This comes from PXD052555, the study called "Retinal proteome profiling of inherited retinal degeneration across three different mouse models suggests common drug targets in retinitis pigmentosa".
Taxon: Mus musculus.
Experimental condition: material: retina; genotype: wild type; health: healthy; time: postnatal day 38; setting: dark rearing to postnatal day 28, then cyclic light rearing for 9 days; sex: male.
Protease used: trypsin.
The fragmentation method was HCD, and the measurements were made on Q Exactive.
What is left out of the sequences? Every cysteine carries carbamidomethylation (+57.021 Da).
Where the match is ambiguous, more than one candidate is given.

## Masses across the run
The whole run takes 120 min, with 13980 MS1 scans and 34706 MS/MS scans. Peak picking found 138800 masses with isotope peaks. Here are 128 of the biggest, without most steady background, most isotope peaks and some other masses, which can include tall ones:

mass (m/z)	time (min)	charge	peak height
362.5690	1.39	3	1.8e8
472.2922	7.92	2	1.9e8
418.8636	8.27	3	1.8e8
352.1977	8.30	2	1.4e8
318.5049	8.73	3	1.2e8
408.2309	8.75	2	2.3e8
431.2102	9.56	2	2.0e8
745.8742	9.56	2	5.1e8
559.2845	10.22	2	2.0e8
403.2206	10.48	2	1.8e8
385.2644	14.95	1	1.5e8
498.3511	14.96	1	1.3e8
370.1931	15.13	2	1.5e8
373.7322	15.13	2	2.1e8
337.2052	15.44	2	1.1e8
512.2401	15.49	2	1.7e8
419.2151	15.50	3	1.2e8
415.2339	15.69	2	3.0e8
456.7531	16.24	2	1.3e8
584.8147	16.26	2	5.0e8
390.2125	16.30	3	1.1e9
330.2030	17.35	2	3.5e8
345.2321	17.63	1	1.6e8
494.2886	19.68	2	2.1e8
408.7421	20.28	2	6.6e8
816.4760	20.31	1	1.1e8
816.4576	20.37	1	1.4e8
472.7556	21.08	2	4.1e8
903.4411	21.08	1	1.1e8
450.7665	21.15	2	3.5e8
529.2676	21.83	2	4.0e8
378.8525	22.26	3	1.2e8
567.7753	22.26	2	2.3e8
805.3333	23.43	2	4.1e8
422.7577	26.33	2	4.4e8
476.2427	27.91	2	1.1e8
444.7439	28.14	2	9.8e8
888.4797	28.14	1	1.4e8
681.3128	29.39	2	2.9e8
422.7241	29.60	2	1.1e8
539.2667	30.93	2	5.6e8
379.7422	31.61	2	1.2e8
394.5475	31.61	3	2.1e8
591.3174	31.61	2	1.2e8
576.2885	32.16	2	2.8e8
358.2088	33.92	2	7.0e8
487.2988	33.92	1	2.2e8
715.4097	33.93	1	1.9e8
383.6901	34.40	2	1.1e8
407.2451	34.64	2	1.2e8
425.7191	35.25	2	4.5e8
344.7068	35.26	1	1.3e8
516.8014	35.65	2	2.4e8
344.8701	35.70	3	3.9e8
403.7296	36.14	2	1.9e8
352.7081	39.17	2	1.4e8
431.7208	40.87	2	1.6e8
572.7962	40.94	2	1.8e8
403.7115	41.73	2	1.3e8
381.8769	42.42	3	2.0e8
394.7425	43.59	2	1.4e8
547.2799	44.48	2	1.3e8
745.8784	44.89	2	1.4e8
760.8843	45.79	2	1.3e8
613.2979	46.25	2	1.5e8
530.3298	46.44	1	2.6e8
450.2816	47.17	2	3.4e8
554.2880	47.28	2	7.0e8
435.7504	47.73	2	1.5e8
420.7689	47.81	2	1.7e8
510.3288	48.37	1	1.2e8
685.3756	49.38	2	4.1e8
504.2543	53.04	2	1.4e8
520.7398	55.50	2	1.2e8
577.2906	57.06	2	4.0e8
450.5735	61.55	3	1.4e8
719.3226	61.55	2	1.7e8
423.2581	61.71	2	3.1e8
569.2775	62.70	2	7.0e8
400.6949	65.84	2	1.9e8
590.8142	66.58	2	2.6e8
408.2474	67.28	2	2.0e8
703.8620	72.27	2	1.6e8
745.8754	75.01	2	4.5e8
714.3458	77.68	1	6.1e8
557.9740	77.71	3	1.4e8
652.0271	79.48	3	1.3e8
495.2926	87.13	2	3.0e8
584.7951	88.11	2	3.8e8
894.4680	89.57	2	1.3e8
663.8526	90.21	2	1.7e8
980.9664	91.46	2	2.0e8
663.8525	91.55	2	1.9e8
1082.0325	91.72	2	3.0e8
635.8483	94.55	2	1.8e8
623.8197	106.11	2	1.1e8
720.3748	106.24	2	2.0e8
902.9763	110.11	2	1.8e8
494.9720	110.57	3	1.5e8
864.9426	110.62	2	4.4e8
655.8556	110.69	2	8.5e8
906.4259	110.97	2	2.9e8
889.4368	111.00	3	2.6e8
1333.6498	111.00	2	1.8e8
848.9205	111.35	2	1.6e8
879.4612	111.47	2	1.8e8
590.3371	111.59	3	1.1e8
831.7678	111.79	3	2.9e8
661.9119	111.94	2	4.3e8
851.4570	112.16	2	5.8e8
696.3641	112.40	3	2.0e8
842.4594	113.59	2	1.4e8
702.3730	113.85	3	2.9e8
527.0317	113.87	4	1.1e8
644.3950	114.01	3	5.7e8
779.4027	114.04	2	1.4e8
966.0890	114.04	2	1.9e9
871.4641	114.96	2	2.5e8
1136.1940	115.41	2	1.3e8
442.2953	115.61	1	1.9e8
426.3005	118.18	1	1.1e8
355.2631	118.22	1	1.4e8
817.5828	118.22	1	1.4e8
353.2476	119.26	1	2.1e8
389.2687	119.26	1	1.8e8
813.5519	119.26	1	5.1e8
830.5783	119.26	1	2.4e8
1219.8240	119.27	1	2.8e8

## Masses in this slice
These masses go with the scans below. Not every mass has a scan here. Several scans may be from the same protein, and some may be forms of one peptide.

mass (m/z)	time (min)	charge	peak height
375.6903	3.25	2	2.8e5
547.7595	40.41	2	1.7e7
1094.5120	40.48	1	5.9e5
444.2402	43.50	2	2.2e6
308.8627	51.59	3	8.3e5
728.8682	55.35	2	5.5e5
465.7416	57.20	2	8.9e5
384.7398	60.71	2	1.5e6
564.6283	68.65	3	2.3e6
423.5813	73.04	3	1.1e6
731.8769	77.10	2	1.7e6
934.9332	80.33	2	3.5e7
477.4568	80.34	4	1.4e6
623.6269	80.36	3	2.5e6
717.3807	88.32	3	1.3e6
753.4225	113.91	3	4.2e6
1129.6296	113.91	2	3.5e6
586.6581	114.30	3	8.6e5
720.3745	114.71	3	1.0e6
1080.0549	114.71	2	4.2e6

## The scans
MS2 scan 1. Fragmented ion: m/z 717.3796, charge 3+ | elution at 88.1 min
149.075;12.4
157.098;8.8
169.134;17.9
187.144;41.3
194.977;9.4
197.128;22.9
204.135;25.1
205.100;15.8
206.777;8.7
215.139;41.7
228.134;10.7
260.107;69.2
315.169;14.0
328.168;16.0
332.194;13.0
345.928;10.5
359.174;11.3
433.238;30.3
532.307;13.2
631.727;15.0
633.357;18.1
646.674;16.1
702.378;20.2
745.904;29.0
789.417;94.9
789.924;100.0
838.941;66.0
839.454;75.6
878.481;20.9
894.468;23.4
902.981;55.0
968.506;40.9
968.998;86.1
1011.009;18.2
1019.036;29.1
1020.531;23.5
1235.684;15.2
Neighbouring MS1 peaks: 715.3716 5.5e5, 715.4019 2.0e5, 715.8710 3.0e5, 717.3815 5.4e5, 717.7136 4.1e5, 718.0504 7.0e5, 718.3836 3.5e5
Leading candidate: LTMQVSSLQREPFTVTQGK
P(correct): 0.99
Not ruled out: none
Source protein: Protein DEK (Dek, Q7TNV0)
Fragment annotation: 187.144 = a2 | 197.128 = b2-H2O | 204.135 = y2 | 215.139 = b2 | 228.134 = internal QV | 260.107 = internal MQ | 315.169 = y3-NH3 | 328.168 = b3-H2O | 332.194 = y3 | 359.174 = internal MQV | 433.238 = y4 | 532.307 = y5 | 633.357 = y6 | 702.378 = y12²⁺ | 745.904 = y13²⁺ | 789.417 = y14²⁺ | 789.924 = y14²⁺+i | 838.941 = y15²⁺ | 894.468 = y16-NH3²⁺ | 902.981 = y16²⁺ | 968.506 = y17²⁺ | 1019.036 = y18²⁺

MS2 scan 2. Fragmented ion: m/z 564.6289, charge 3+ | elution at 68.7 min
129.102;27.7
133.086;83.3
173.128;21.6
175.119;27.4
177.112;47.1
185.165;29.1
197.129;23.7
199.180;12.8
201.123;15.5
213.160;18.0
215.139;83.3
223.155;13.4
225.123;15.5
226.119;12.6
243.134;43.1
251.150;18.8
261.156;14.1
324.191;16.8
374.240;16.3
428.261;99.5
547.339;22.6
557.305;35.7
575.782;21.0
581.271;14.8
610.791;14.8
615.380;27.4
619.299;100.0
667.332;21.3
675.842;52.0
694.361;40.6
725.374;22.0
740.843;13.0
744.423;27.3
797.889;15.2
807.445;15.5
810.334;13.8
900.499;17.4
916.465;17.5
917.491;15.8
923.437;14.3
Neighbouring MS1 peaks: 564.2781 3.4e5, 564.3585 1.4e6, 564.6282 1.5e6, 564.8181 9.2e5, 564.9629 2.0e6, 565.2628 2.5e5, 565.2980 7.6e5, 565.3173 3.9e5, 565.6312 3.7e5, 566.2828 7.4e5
Leading candidate: ELVLSNNDLHEPGVR
P(correct): 0.99
Not ruled out: none
Source protein: Ribonuclease inhibitor (Rnh1, Q91VI7)
Fragment annotation: 173.128 = internal LS-CO | 175.119 = y1 | 185.165 = internal LV-CO | 201.123 = internal LS | 213.160 = internal LV | 215.139 = a2 | 223.155 = internal LH-CO | 225.123 = b2-H2O | 243.134 = b2 | 251.150 = internal LH | 324.191 = b3-H2O | 428.261 = y4 | 557.305 = y5 | 575.782 = y10²⁺ | 610.791 = y11-NH3²⁺ | 619.299 = y11²⁺ | 667.332 = y12-NH3²⁺ | 675.842 = y12²⁺ | 694.361 = y6 | 725.374 = y13²⁺ | 807.445 = y7

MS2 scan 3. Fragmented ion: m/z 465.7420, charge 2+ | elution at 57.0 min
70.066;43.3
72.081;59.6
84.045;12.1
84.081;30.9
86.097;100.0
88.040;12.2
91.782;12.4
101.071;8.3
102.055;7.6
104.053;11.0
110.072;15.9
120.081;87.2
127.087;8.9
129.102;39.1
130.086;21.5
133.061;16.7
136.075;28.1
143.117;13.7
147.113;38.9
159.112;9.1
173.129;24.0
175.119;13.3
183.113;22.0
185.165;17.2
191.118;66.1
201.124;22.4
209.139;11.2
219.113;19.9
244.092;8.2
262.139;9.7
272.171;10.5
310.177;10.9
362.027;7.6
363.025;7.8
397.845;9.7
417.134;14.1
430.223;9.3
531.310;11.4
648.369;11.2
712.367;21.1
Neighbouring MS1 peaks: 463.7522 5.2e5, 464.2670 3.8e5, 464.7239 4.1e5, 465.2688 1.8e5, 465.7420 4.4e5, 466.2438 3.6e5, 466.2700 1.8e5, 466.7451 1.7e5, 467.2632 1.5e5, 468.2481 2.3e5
Leading candidate: AFAM[Oxidation]IAYK
P(correct): 0.98
Not ruled out: none
Source protein: Poly(rC)-binding protein 3 (Pcbp3, P57722)
Fragment annotation: 84.081 = Imm-K-NH3 | 86.097 = Imm-L/I | 104.053 = Imm-M | 120.081 = Imm-F | 129.102 = y1-H2O | 130.086 = y1-NH3 | 136.075 = Imm-Y | 147.113 = y1 | 191.118 = a2 | 219.113 = b2 | 310.177 = y2 | 430.223 = y7²⁺ | 648.369 = y6-CH4SO | 712.367 = y6

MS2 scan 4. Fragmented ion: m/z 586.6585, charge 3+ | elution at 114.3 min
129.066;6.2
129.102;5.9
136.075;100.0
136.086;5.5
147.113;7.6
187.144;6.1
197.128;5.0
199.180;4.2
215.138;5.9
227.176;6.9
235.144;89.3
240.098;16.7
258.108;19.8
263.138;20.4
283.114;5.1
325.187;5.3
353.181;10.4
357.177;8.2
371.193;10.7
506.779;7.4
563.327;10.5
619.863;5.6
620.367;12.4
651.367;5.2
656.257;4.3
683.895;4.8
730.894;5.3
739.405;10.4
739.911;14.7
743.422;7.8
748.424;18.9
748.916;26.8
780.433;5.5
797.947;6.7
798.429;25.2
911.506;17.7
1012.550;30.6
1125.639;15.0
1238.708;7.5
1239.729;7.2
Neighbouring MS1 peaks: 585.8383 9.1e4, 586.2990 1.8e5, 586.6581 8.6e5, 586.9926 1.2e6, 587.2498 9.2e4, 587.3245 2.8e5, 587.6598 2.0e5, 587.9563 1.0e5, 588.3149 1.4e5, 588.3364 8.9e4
Leading candidate: YVEQLLTLFNRFSK
P(correct): 0.99
Not ruled out: none
Source protein: Cullin-5 (Cul5, Q9D5V5)
Fragment annotation: 129.102 = y1-H2O | 136.075 = Imm-Y | 147.113 = y1 | 187.144 = internal LT-CO | 197.128 = internal LT-H2O | 199.180 = internal LL-CO | 215.138 = internal LT | 227.176 = internal LL | 235.144 = a2 | 240.098 = internal EQ-H2O | 258.108 = internal EQ | 263.138 = b2 | 353.181 = internal EQL-H2O | 357.177 = internal VEQ | 371.193 = internal EQL | 506.779 = y8²⁺ | 563.327 = y9²⁺ | 619.863 = y10²⁺ | 651.367 = y5 | 683.895 = y11²⁺ | 739.405 = y12-H2O²⁺ | 739.911 = y12-NH3²⁺ | 748.424 = y12²⁺ | 797.947 = y13²⁺ | 798.429 = y6 | 911.506 = y7 | 1012.550 = y8 | 1125.639 = y9 | 1238.708 = y10

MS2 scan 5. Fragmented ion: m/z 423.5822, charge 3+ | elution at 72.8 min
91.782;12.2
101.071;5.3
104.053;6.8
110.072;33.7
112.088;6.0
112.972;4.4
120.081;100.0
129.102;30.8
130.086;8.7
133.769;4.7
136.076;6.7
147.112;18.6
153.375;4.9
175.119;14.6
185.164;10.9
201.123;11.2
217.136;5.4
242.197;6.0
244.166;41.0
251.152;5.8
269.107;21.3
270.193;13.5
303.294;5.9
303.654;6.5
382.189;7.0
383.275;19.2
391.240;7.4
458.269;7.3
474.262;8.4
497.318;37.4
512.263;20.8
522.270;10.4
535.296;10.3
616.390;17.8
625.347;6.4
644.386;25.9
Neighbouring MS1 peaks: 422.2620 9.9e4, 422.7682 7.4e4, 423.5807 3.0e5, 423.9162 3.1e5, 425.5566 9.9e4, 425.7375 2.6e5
Leading candidate: RILNFLMHPK
P(correct): 0.99
Not ruled out: none
Source protein: Protein DEK (Dek, Q7TNV0)
Fragment annotation: 104.053 = Imm-M | 110.072 = Imm-H | 112.088 = Imm-R-NH3 | 120.081 = Imm-F | 129.102 = y1-H2O | 130.086 = y1-NH3 | 147.112 = y1 | 242.197 = a2 | 244.166 = y2 | 269.107 = internal MH | 270.193 = b2 | 382.189 = internal LMH | 383.275 = b3 | 497.318 = b4 | 512.263 = y4 | 616.390 = a5 | 625.347 = y5 | 644.386 = b5

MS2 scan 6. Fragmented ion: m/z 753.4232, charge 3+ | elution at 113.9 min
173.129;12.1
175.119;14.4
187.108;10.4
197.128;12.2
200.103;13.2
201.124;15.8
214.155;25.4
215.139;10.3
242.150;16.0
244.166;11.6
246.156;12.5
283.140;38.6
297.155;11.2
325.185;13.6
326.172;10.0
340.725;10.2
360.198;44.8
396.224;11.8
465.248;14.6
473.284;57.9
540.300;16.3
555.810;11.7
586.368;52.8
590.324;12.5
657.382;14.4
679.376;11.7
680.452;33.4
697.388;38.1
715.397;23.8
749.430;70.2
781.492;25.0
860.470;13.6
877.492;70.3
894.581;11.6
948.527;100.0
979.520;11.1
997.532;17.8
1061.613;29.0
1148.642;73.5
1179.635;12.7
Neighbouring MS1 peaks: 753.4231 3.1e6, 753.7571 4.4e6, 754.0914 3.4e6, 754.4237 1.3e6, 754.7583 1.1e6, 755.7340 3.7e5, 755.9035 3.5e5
Leading candidate: QITITGTPANISLAQYLINAR
P(correct): 0.99
Not ruled out: none
Source protein: Poly(rC)-binding protein 3 (Pcbp3, P57722)
Fragment annotation: 173.129 = internal IS-CO | 175.119 = y1 | 197.128 = internal IT-H2O | 200.103 = internal AQ | 201.124 = internal IS | 214.155 = a2 | 215.139 = internal IT | 242.150 = b2 | 246.156 = y2 | 283.140 = internal PAN | 325.185 = b3-H2O | 326.172 = b3-NH3 | 360.198 = y3 | 396.224 = internal PANI | 473.284 = y4 | 540.300 = b5-NH3 | 586.368 = y5 | 697.388 = b7-H2O | 715.397 = b7 | 749.430 = y6 | 860.470 = y7-NH3 | 877.492 = y7 | 948.527 = y8 | 979.520 = b10-H2O | 997.532 = b10 | 1061.613 = y9 | 1148.642 = y10 | 1179.635 = b12-H2O

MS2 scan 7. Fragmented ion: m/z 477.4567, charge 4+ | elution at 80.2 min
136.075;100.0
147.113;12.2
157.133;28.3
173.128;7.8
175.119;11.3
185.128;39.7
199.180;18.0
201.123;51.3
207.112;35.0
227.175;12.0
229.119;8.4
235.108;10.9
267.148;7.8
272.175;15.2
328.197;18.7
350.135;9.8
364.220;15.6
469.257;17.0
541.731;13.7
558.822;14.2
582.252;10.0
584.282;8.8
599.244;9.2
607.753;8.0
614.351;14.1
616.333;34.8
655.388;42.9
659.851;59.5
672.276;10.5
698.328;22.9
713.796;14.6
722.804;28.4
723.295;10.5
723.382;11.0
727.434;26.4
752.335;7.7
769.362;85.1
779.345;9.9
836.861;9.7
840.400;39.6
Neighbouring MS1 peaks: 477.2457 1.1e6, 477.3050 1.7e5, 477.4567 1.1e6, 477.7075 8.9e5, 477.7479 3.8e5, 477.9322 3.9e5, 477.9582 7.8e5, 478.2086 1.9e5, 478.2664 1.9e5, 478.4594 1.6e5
Leading candidate: YADLTEDQLPSCESLK + a calcium ion in place of two protons (+37.947 Da) (site open)
P(correct): 0.40
Not ruled out: none
Source protein: Phosphoglycerate mutase 1 (Pgam1, Q9DBJ1), if the peptide is right
Fragment annotation: 136.075 = Imm-Y | 147.113 = y1 | 207.112 = a2 | 235.108 = b2 | 350.135 = b3 | 541.731 = y9-NH3²⁺ | 599.244 = y10-NH3²⁺ | 607.753 = y10²⁺ | 672.276 = y11²⁺ | 713.796 = y12-H2O²⁺ | 722.804 = y12²⁺ | 779.345 = y13²⁺ | 836.861 = y14²⁺

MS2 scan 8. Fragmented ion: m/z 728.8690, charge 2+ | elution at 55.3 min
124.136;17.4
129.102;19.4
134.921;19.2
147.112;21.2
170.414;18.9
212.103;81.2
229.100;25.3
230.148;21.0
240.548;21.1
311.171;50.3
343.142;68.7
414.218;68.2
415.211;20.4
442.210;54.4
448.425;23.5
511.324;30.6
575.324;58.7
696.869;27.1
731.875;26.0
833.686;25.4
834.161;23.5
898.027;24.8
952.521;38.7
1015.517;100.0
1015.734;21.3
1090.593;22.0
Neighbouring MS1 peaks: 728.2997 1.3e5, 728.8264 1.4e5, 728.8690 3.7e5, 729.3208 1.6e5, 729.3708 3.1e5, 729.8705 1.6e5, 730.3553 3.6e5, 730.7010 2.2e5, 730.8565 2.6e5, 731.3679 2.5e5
Leading candidate: MPNVPNTQPAIM[Oxidation]K
P(correct): 0.65
Not ruled out: MPNVPNTQP[Oxidation]AIMK [0.20]
Positional isomers that this scan does not fully resolve.
Source protein: Secretory carrier-associated membrane protein 1 (Scamp1, Q8K021)
Fragment annotation for the leading candidate: 129.102 = y1-H2O | 147.112 = y1 | 229.100 = b2 | 230.148 = y2-CH4SO | 311.171 = internal PNV | 343.142 = b3 | 414.218 = a4 | 442.210 = b4 | 511.324 = y5-CH4SO | 575.324 = y5 | 696.869 = precursor-CH4SO²⁺ | 1015.517 = y9

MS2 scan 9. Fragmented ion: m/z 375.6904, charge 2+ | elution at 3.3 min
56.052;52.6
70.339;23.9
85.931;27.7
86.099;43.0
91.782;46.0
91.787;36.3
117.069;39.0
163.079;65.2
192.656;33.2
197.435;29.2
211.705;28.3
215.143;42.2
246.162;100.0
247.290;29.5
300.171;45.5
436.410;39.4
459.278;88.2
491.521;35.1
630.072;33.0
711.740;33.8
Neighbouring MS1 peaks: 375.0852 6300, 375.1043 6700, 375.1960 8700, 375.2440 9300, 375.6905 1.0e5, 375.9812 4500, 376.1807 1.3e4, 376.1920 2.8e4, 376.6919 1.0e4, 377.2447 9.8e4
Leading candidate: no confident match

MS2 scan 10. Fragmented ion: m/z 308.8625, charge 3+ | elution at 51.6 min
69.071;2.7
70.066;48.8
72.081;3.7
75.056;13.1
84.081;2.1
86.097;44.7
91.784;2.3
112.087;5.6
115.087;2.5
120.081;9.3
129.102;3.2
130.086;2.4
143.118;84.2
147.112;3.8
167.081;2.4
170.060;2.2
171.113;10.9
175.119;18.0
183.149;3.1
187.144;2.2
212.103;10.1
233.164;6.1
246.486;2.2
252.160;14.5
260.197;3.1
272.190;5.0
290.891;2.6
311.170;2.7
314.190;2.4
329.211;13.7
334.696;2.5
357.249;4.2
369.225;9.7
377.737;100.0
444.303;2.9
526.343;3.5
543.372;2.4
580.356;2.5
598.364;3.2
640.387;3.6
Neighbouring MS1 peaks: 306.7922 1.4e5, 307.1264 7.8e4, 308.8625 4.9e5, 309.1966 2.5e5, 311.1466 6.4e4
Leading candidate: GIPNVLRR
P(correct): 0.99
Not ruled out: none
Source protein: Cytochrome b-c1 complex subunit 8 (Uqcrq, Q9CQ69)
Fragment annotation: 70.066 = Imm-P | 72.081 = Imm-V | 86.097 = Imm-L/I | 112.087 = Imm-R-NH3 | 143.118 = a2 | 171.113 = b2 | 175.119 = y1 | 212.103 = internal PN | 252.160 = y6³⁺ | 272.190 = y4²⁺ | 311.170 = internal PNV | 314.190 = y2-NH3 | 329.211 = y5²⁺ | 369.225 = y6-NH3²⁺ | 377.737 = y6²⁺ | 444.303 = y3 | 526.343 = y4-NH3 | 543.372 = y4 | 580.356 = internal PNVLR | 640.387 = y5-NH3

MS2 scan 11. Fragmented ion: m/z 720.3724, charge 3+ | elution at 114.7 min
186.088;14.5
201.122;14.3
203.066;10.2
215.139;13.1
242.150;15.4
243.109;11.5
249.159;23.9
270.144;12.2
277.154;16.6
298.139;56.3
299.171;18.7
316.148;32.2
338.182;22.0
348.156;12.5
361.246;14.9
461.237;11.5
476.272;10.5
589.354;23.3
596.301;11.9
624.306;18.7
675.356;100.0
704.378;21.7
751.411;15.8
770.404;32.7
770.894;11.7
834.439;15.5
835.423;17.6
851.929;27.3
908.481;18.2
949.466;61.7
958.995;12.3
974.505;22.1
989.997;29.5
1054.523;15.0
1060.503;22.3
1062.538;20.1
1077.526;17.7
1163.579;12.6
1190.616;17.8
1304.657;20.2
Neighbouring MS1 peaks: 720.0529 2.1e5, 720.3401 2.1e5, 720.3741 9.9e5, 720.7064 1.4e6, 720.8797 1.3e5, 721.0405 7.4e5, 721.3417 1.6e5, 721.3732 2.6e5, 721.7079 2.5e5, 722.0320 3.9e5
Leading candidate: DSILGQLQNLQNMDLDTIK
P(correct): 0.99
Not ruled out: none
Source protein: Complexin-4 (Cplx4, Q80WM3)
Fragment annotation: 203.066 = b2 | 298.139 = b3-H2O | 299.171 = internal LGQ | 316.148 = b3 | 361.246 = y3 | 476.272 = y4 | 589.354 = y5 | 596.301 = b6-H2O | 704.378 = y6 | 835.423 = y7 | 949.466 = y8 | 1060.503 = y9-NH3 | 1077.526 = y9 | 1190.616 = y10 | 1304.657 = y11

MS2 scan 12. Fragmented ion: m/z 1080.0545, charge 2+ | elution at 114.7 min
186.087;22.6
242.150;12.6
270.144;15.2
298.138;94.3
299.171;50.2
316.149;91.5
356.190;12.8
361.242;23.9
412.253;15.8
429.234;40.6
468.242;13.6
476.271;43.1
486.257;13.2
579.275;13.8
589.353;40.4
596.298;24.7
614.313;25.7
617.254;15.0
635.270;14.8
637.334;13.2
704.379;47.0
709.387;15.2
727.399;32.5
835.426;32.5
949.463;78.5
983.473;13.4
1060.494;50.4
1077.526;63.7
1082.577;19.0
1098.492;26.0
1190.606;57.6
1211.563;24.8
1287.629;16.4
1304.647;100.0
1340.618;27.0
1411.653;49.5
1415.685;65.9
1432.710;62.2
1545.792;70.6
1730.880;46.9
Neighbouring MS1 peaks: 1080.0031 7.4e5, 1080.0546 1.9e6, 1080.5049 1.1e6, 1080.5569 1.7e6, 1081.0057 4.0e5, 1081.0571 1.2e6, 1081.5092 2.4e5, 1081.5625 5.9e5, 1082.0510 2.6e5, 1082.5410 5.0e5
Same neutral mass as scan 11, at another charge and at about the same time. Recurring here: that scan's y4, y5, y6, y7, y8, y9, y10 and y11.
Leading candidate: DSILGQLQNLQNMDLDTIK
P(correct): 0.99
Not ruled out: none
Source protein: Complexin-4 (Cplx4, Q80WM3)
Fragment annotation: 186.087 = internal GQ | 242.150 = internal QL | 298.138 = b3-H2O | 299.171 = internal LGQ | 316.149 = b3 | 356.190 = internal LQN | 361.242 = y3 | 412.253 = internal ILGQ | 429.234 = b4 | 468.242 = b5-H2O | 476.271 = y4 | 486.257 = b5 | 589.353 = y5 | 596.298 = b6-H2O | 614.313 = b6 | 704.379 = y6 | 709.387 = b7-H2O | 727.399 = b7 | 835.426 = y7 | 949.463 = y8 | 1060.494 = y9-NH3 | 1077.526 = y9 | 1082.577 = b10 | 1190.606 = y10 | 1287.629 = y11-NH3 | 1304.647 = y11 | 1415.685 = y12-NH3 | 1432.710 = y12 | 1545.792 = y13 | 1730.880 = y15

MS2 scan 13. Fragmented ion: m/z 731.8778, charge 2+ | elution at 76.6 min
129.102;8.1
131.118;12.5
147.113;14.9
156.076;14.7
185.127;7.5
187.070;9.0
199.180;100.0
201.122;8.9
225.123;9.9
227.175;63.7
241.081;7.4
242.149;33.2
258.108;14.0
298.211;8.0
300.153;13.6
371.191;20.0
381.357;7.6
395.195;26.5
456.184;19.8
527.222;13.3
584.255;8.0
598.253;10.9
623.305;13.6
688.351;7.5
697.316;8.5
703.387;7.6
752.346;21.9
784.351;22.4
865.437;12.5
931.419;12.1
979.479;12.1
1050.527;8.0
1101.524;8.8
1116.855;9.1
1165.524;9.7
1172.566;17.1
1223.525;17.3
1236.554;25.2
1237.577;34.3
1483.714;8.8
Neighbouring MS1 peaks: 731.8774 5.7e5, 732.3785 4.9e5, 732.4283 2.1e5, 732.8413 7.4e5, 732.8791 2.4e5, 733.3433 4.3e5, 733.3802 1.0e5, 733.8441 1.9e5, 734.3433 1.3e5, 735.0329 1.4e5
Leading candidate: LLADANLEEVTM[Oxidation]K
P(correct): 0.99
Not ruled out: none
Source protein: Protein DEK (Dek, Q7TNV0)
Fragment annotation: 129.102 = y1-H2O | 147.113 = y1 | 185.127 = internal LA | 187.070 = internal AD | 199.180 = a2 | 201.122 = internal VT | 227.175 = b2 | 258.108 = internal ADA | 298.211 = b3 | 300.153 = internal LAD | 395.195 = y3 | 623.305 = y5 | 688.351 = y6-CH4SO | 752.346 = y6 | 865.437 = y7 | 979.479 = y8 | 1050.527 = y9 | 1165.524 = y10 | 1236.554 = y11
Likely interfering peptide: LQEYFSVAAGAGDH, charge 2, m/z 732.84; its peaks: 156.076 = y1 | 242.149 = b2 | 371.191 = b3 | 456.184 = y5 | 527.222 = y6 | 598.253 = y7 | 784.351 = y9 | 931.419 = y10 | 1223.525 = y12

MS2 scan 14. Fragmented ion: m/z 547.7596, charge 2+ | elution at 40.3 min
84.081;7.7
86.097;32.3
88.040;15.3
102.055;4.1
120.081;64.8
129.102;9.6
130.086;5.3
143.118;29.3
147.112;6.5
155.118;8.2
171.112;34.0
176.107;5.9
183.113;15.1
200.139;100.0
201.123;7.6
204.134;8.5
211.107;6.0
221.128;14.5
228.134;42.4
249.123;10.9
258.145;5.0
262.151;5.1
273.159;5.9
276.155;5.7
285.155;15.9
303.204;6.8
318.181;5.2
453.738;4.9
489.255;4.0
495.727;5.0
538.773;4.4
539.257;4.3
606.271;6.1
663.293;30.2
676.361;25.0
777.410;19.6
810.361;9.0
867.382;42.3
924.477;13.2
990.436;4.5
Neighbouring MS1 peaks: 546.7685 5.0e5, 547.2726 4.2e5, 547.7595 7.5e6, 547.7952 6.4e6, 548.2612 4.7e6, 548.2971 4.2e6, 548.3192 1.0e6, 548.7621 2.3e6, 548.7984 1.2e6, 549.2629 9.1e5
Leading candidate: NLGFGGGSEEK
P(correct): 0.99
Not ruled out: none
Source protein: Complexin-4 (Cplx4, Q80WM3)
Fragment annotation: 84.081 = Imm-K-NH3 | 86.097 = Imm-L/I | 102.055 = Imm-E | 120.081 = Imm-F | 129.102 = y1-H2O | 130.086 = y1-NH3 | 147.112 = y1 | 200.139 = a2 | 211.107 = b2-NH3 | 228.134 = b2 | 258.145 = y2-H2O | 276.155 = y2 | 285.155 = b3 | 606.271 = y6 | 663.293 = y7 | 810.361 = y8 | 867.382 = y9
Likely interfering peptide: VAFTGSTQVGK, charge 2, m/z 547.80; its peaks: 171.112 = b2 | 204.134 = y2 | 303.204 = y3 | 318.181 = b3 | 676.361 = y7 | 777.410 = y8 | 924.477 = y9

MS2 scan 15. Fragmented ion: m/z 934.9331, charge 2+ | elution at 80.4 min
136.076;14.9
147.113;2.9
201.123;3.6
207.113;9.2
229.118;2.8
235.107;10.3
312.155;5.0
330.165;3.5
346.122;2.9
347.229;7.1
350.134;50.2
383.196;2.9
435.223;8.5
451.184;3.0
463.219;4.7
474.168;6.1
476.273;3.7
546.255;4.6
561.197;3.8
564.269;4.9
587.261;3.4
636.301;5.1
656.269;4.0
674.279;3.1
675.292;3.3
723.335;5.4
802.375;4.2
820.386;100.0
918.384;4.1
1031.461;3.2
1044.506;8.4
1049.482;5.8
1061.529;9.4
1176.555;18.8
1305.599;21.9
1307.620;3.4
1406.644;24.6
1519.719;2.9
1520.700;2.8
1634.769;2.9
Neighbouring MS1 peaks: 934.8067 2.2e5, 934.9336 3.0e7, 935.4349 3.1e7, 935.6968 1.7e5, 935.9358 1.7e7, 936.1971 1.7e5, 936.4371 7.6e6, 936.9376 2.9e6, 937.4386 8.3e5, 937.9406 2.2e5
Leading candidate: YADLTEDQLPSCESLK
P(correct): 0.99
Not ruled out: none
Source protein: Phosphoglycerate mutase 1 (Pgam1, Q9DBJ1)
Fragment annotation: 136.076 = Imm-Y | 147.113 = y1 | 201.123 = internal SL | 207.113 = a2 | 229.118 = internal DL | 235.107 = b2 | 312.155 = internal DLT-H2O | 330.165 = internal DLT | 346.122 = internal TED | 347.229 = y3 | 350.134 = b3 | 435.223 = a4 | 463.219 = b4 | 474.168 = internal PSCE | 476.273 = y4 | 546.255 = b5-H2O | 561.197 = internal PSCES | 564.269 = b5 | 636.301 = y5 | 674.279 = internal PSCESL | 675.292 = b6-H2O | 723.335 = y6 | 802.375 = y7-H2O | 820.386 = y7 | 918.384 = b8-H2O | 1031.461 = b9-H2O | 1044.506 = y9-NH3 | 1049.482 = b9 | 1061.529 = y9 | 1176.555 = y10 | 1305.599 = y11 | 1406.644 = y12 | 1519.719 = y13 | 1634.769 = y14

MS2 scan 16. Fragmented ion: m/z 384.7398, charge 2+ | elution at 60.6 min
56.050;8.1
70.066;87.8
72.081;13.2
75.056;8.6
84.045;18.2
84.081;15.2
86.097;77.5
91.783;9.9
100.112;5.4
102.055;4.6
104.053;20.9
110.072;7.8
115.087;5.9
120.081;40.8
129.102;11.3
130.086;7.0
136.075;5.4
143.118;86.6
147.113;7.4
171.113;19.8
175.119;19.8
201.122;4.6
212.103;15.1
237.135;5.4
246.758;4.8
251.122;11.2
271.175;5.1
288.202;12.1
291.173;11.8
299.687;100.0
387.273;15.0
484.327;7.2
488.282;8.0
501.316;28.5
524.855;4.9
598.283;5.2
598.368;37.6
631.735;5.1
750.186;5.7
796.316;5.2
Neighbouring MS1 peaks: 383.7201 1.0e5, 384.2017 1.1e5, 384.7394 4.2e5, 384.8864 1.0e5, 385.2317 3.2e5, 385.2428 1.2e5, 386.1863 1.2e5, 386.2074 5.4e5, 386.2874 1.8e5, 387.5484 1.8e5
Relative to scan 10, this peptide measures about 156.10 Da lighter. The peaks in common include scan 10's b2 and y1. Shifted by that mass, divided by the ion's charge: scan 10's y3 to 288.202 (y2 here), y4 to 387.273 (y3 here), y6²⁺ to 299.687 (y5²⁺ here).
Leading candidate: GIPNVLR
P(correct): 0.98
Not ruled out: none
Source protein: Cytochrome b-c1 complex subunit 8 (Uqcrq, Q9CQ69)
Fragment annotation: 70.066 = Imm-P | 72.081 = Imm-V | 86.097 = Imm-L/I | 143.118 = a2 | 171.113 = b2 | 175.119 = y1 | 212.103 = internal PN | 271.175 = y2-NH3 | 288.202 = y2 | 291.173 = y5-NH3²⁺ | 299.687 = y5²⁺ | 387.273 = y3 | 501.316 = y4 | 598.368 = y5

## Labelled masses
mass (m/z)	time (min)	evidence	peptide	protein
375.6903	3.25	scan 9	unlabelled	-
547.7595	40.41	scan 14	NLGFGGGSEEK	Cplx4
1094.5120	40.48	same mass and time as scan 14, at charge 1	NLGFGGGSEEK	Cplx4
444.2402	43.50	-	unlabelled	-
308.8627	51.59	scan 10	GIPNVLRR	Uqcrq
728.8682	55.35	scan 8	MPNVPNTQPAIM[Oxidation]K (site uncertain)	Scamp1
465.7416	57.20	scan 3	AFAM[Oxidation]IAYK	Pcbp3
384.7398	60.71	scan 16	GIPNVLR	Uqcrq
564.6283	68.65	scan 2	ELVLSNNDLHEPGVR	Rnh1
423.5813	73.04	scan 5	RILNFLMHPK	Dek
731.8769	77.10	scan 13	LLADANLEEVTM[Oxidation]K	Dek
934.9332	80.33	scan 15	YADLTEDQLPSCESLK	Pgam1
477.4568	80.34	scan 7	YADLTEDQLPSCESLK plus a calcium ion in place of two protons (+37.947 Da), site not determined (only a guess)	Pgam1, if the peptide is right
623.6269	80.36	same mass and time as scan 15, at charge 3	YADLTEDQLPSCESLK	Pgam1
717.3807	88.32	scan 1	LTMQVSSLQREPFTVTQGK	Dek
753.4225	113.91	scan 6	QITITGTPANISLAQYLINAR	Pcbp3
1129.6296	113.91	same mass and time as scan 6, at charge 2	QITITGTPANISLAQYLINAR	Pcbp3
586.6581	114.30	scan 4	YVEQLLTLFNRFSK	Cul5
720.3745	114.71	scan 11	DSILGQLQNLQNMDLDTIK	Cplx4
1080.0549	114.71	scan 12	DSILGQLQNLQNMDLDTIK	Cplx4

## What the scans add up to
- Scans 1, 5 and 13: 3 peptides of Protein DEK (Dek, Q7TNV0). These scans cover residues 70-88, 182-191 and 337-349 of its 380 residues.
- Scans 3 and 6: 2 peptides of Poly(rC)-binding protein 3 (Pcbp3, P57722). These scans cover residues 103-110 and 340-360 of its 371 residues.
- Scans 10 and 16: 2 peptides of Cytochrome b-c1 complex subunit 8 (Uqcrq, Q9CQ69). These scans cover residues 34-41 of its 82 residues.
- Scans 11, 12 and 14: 2 peptides of Complexin-4 (Cplx4, Q80WM3). These scans cover residues 15-25 and 121-139 of its 160 residues.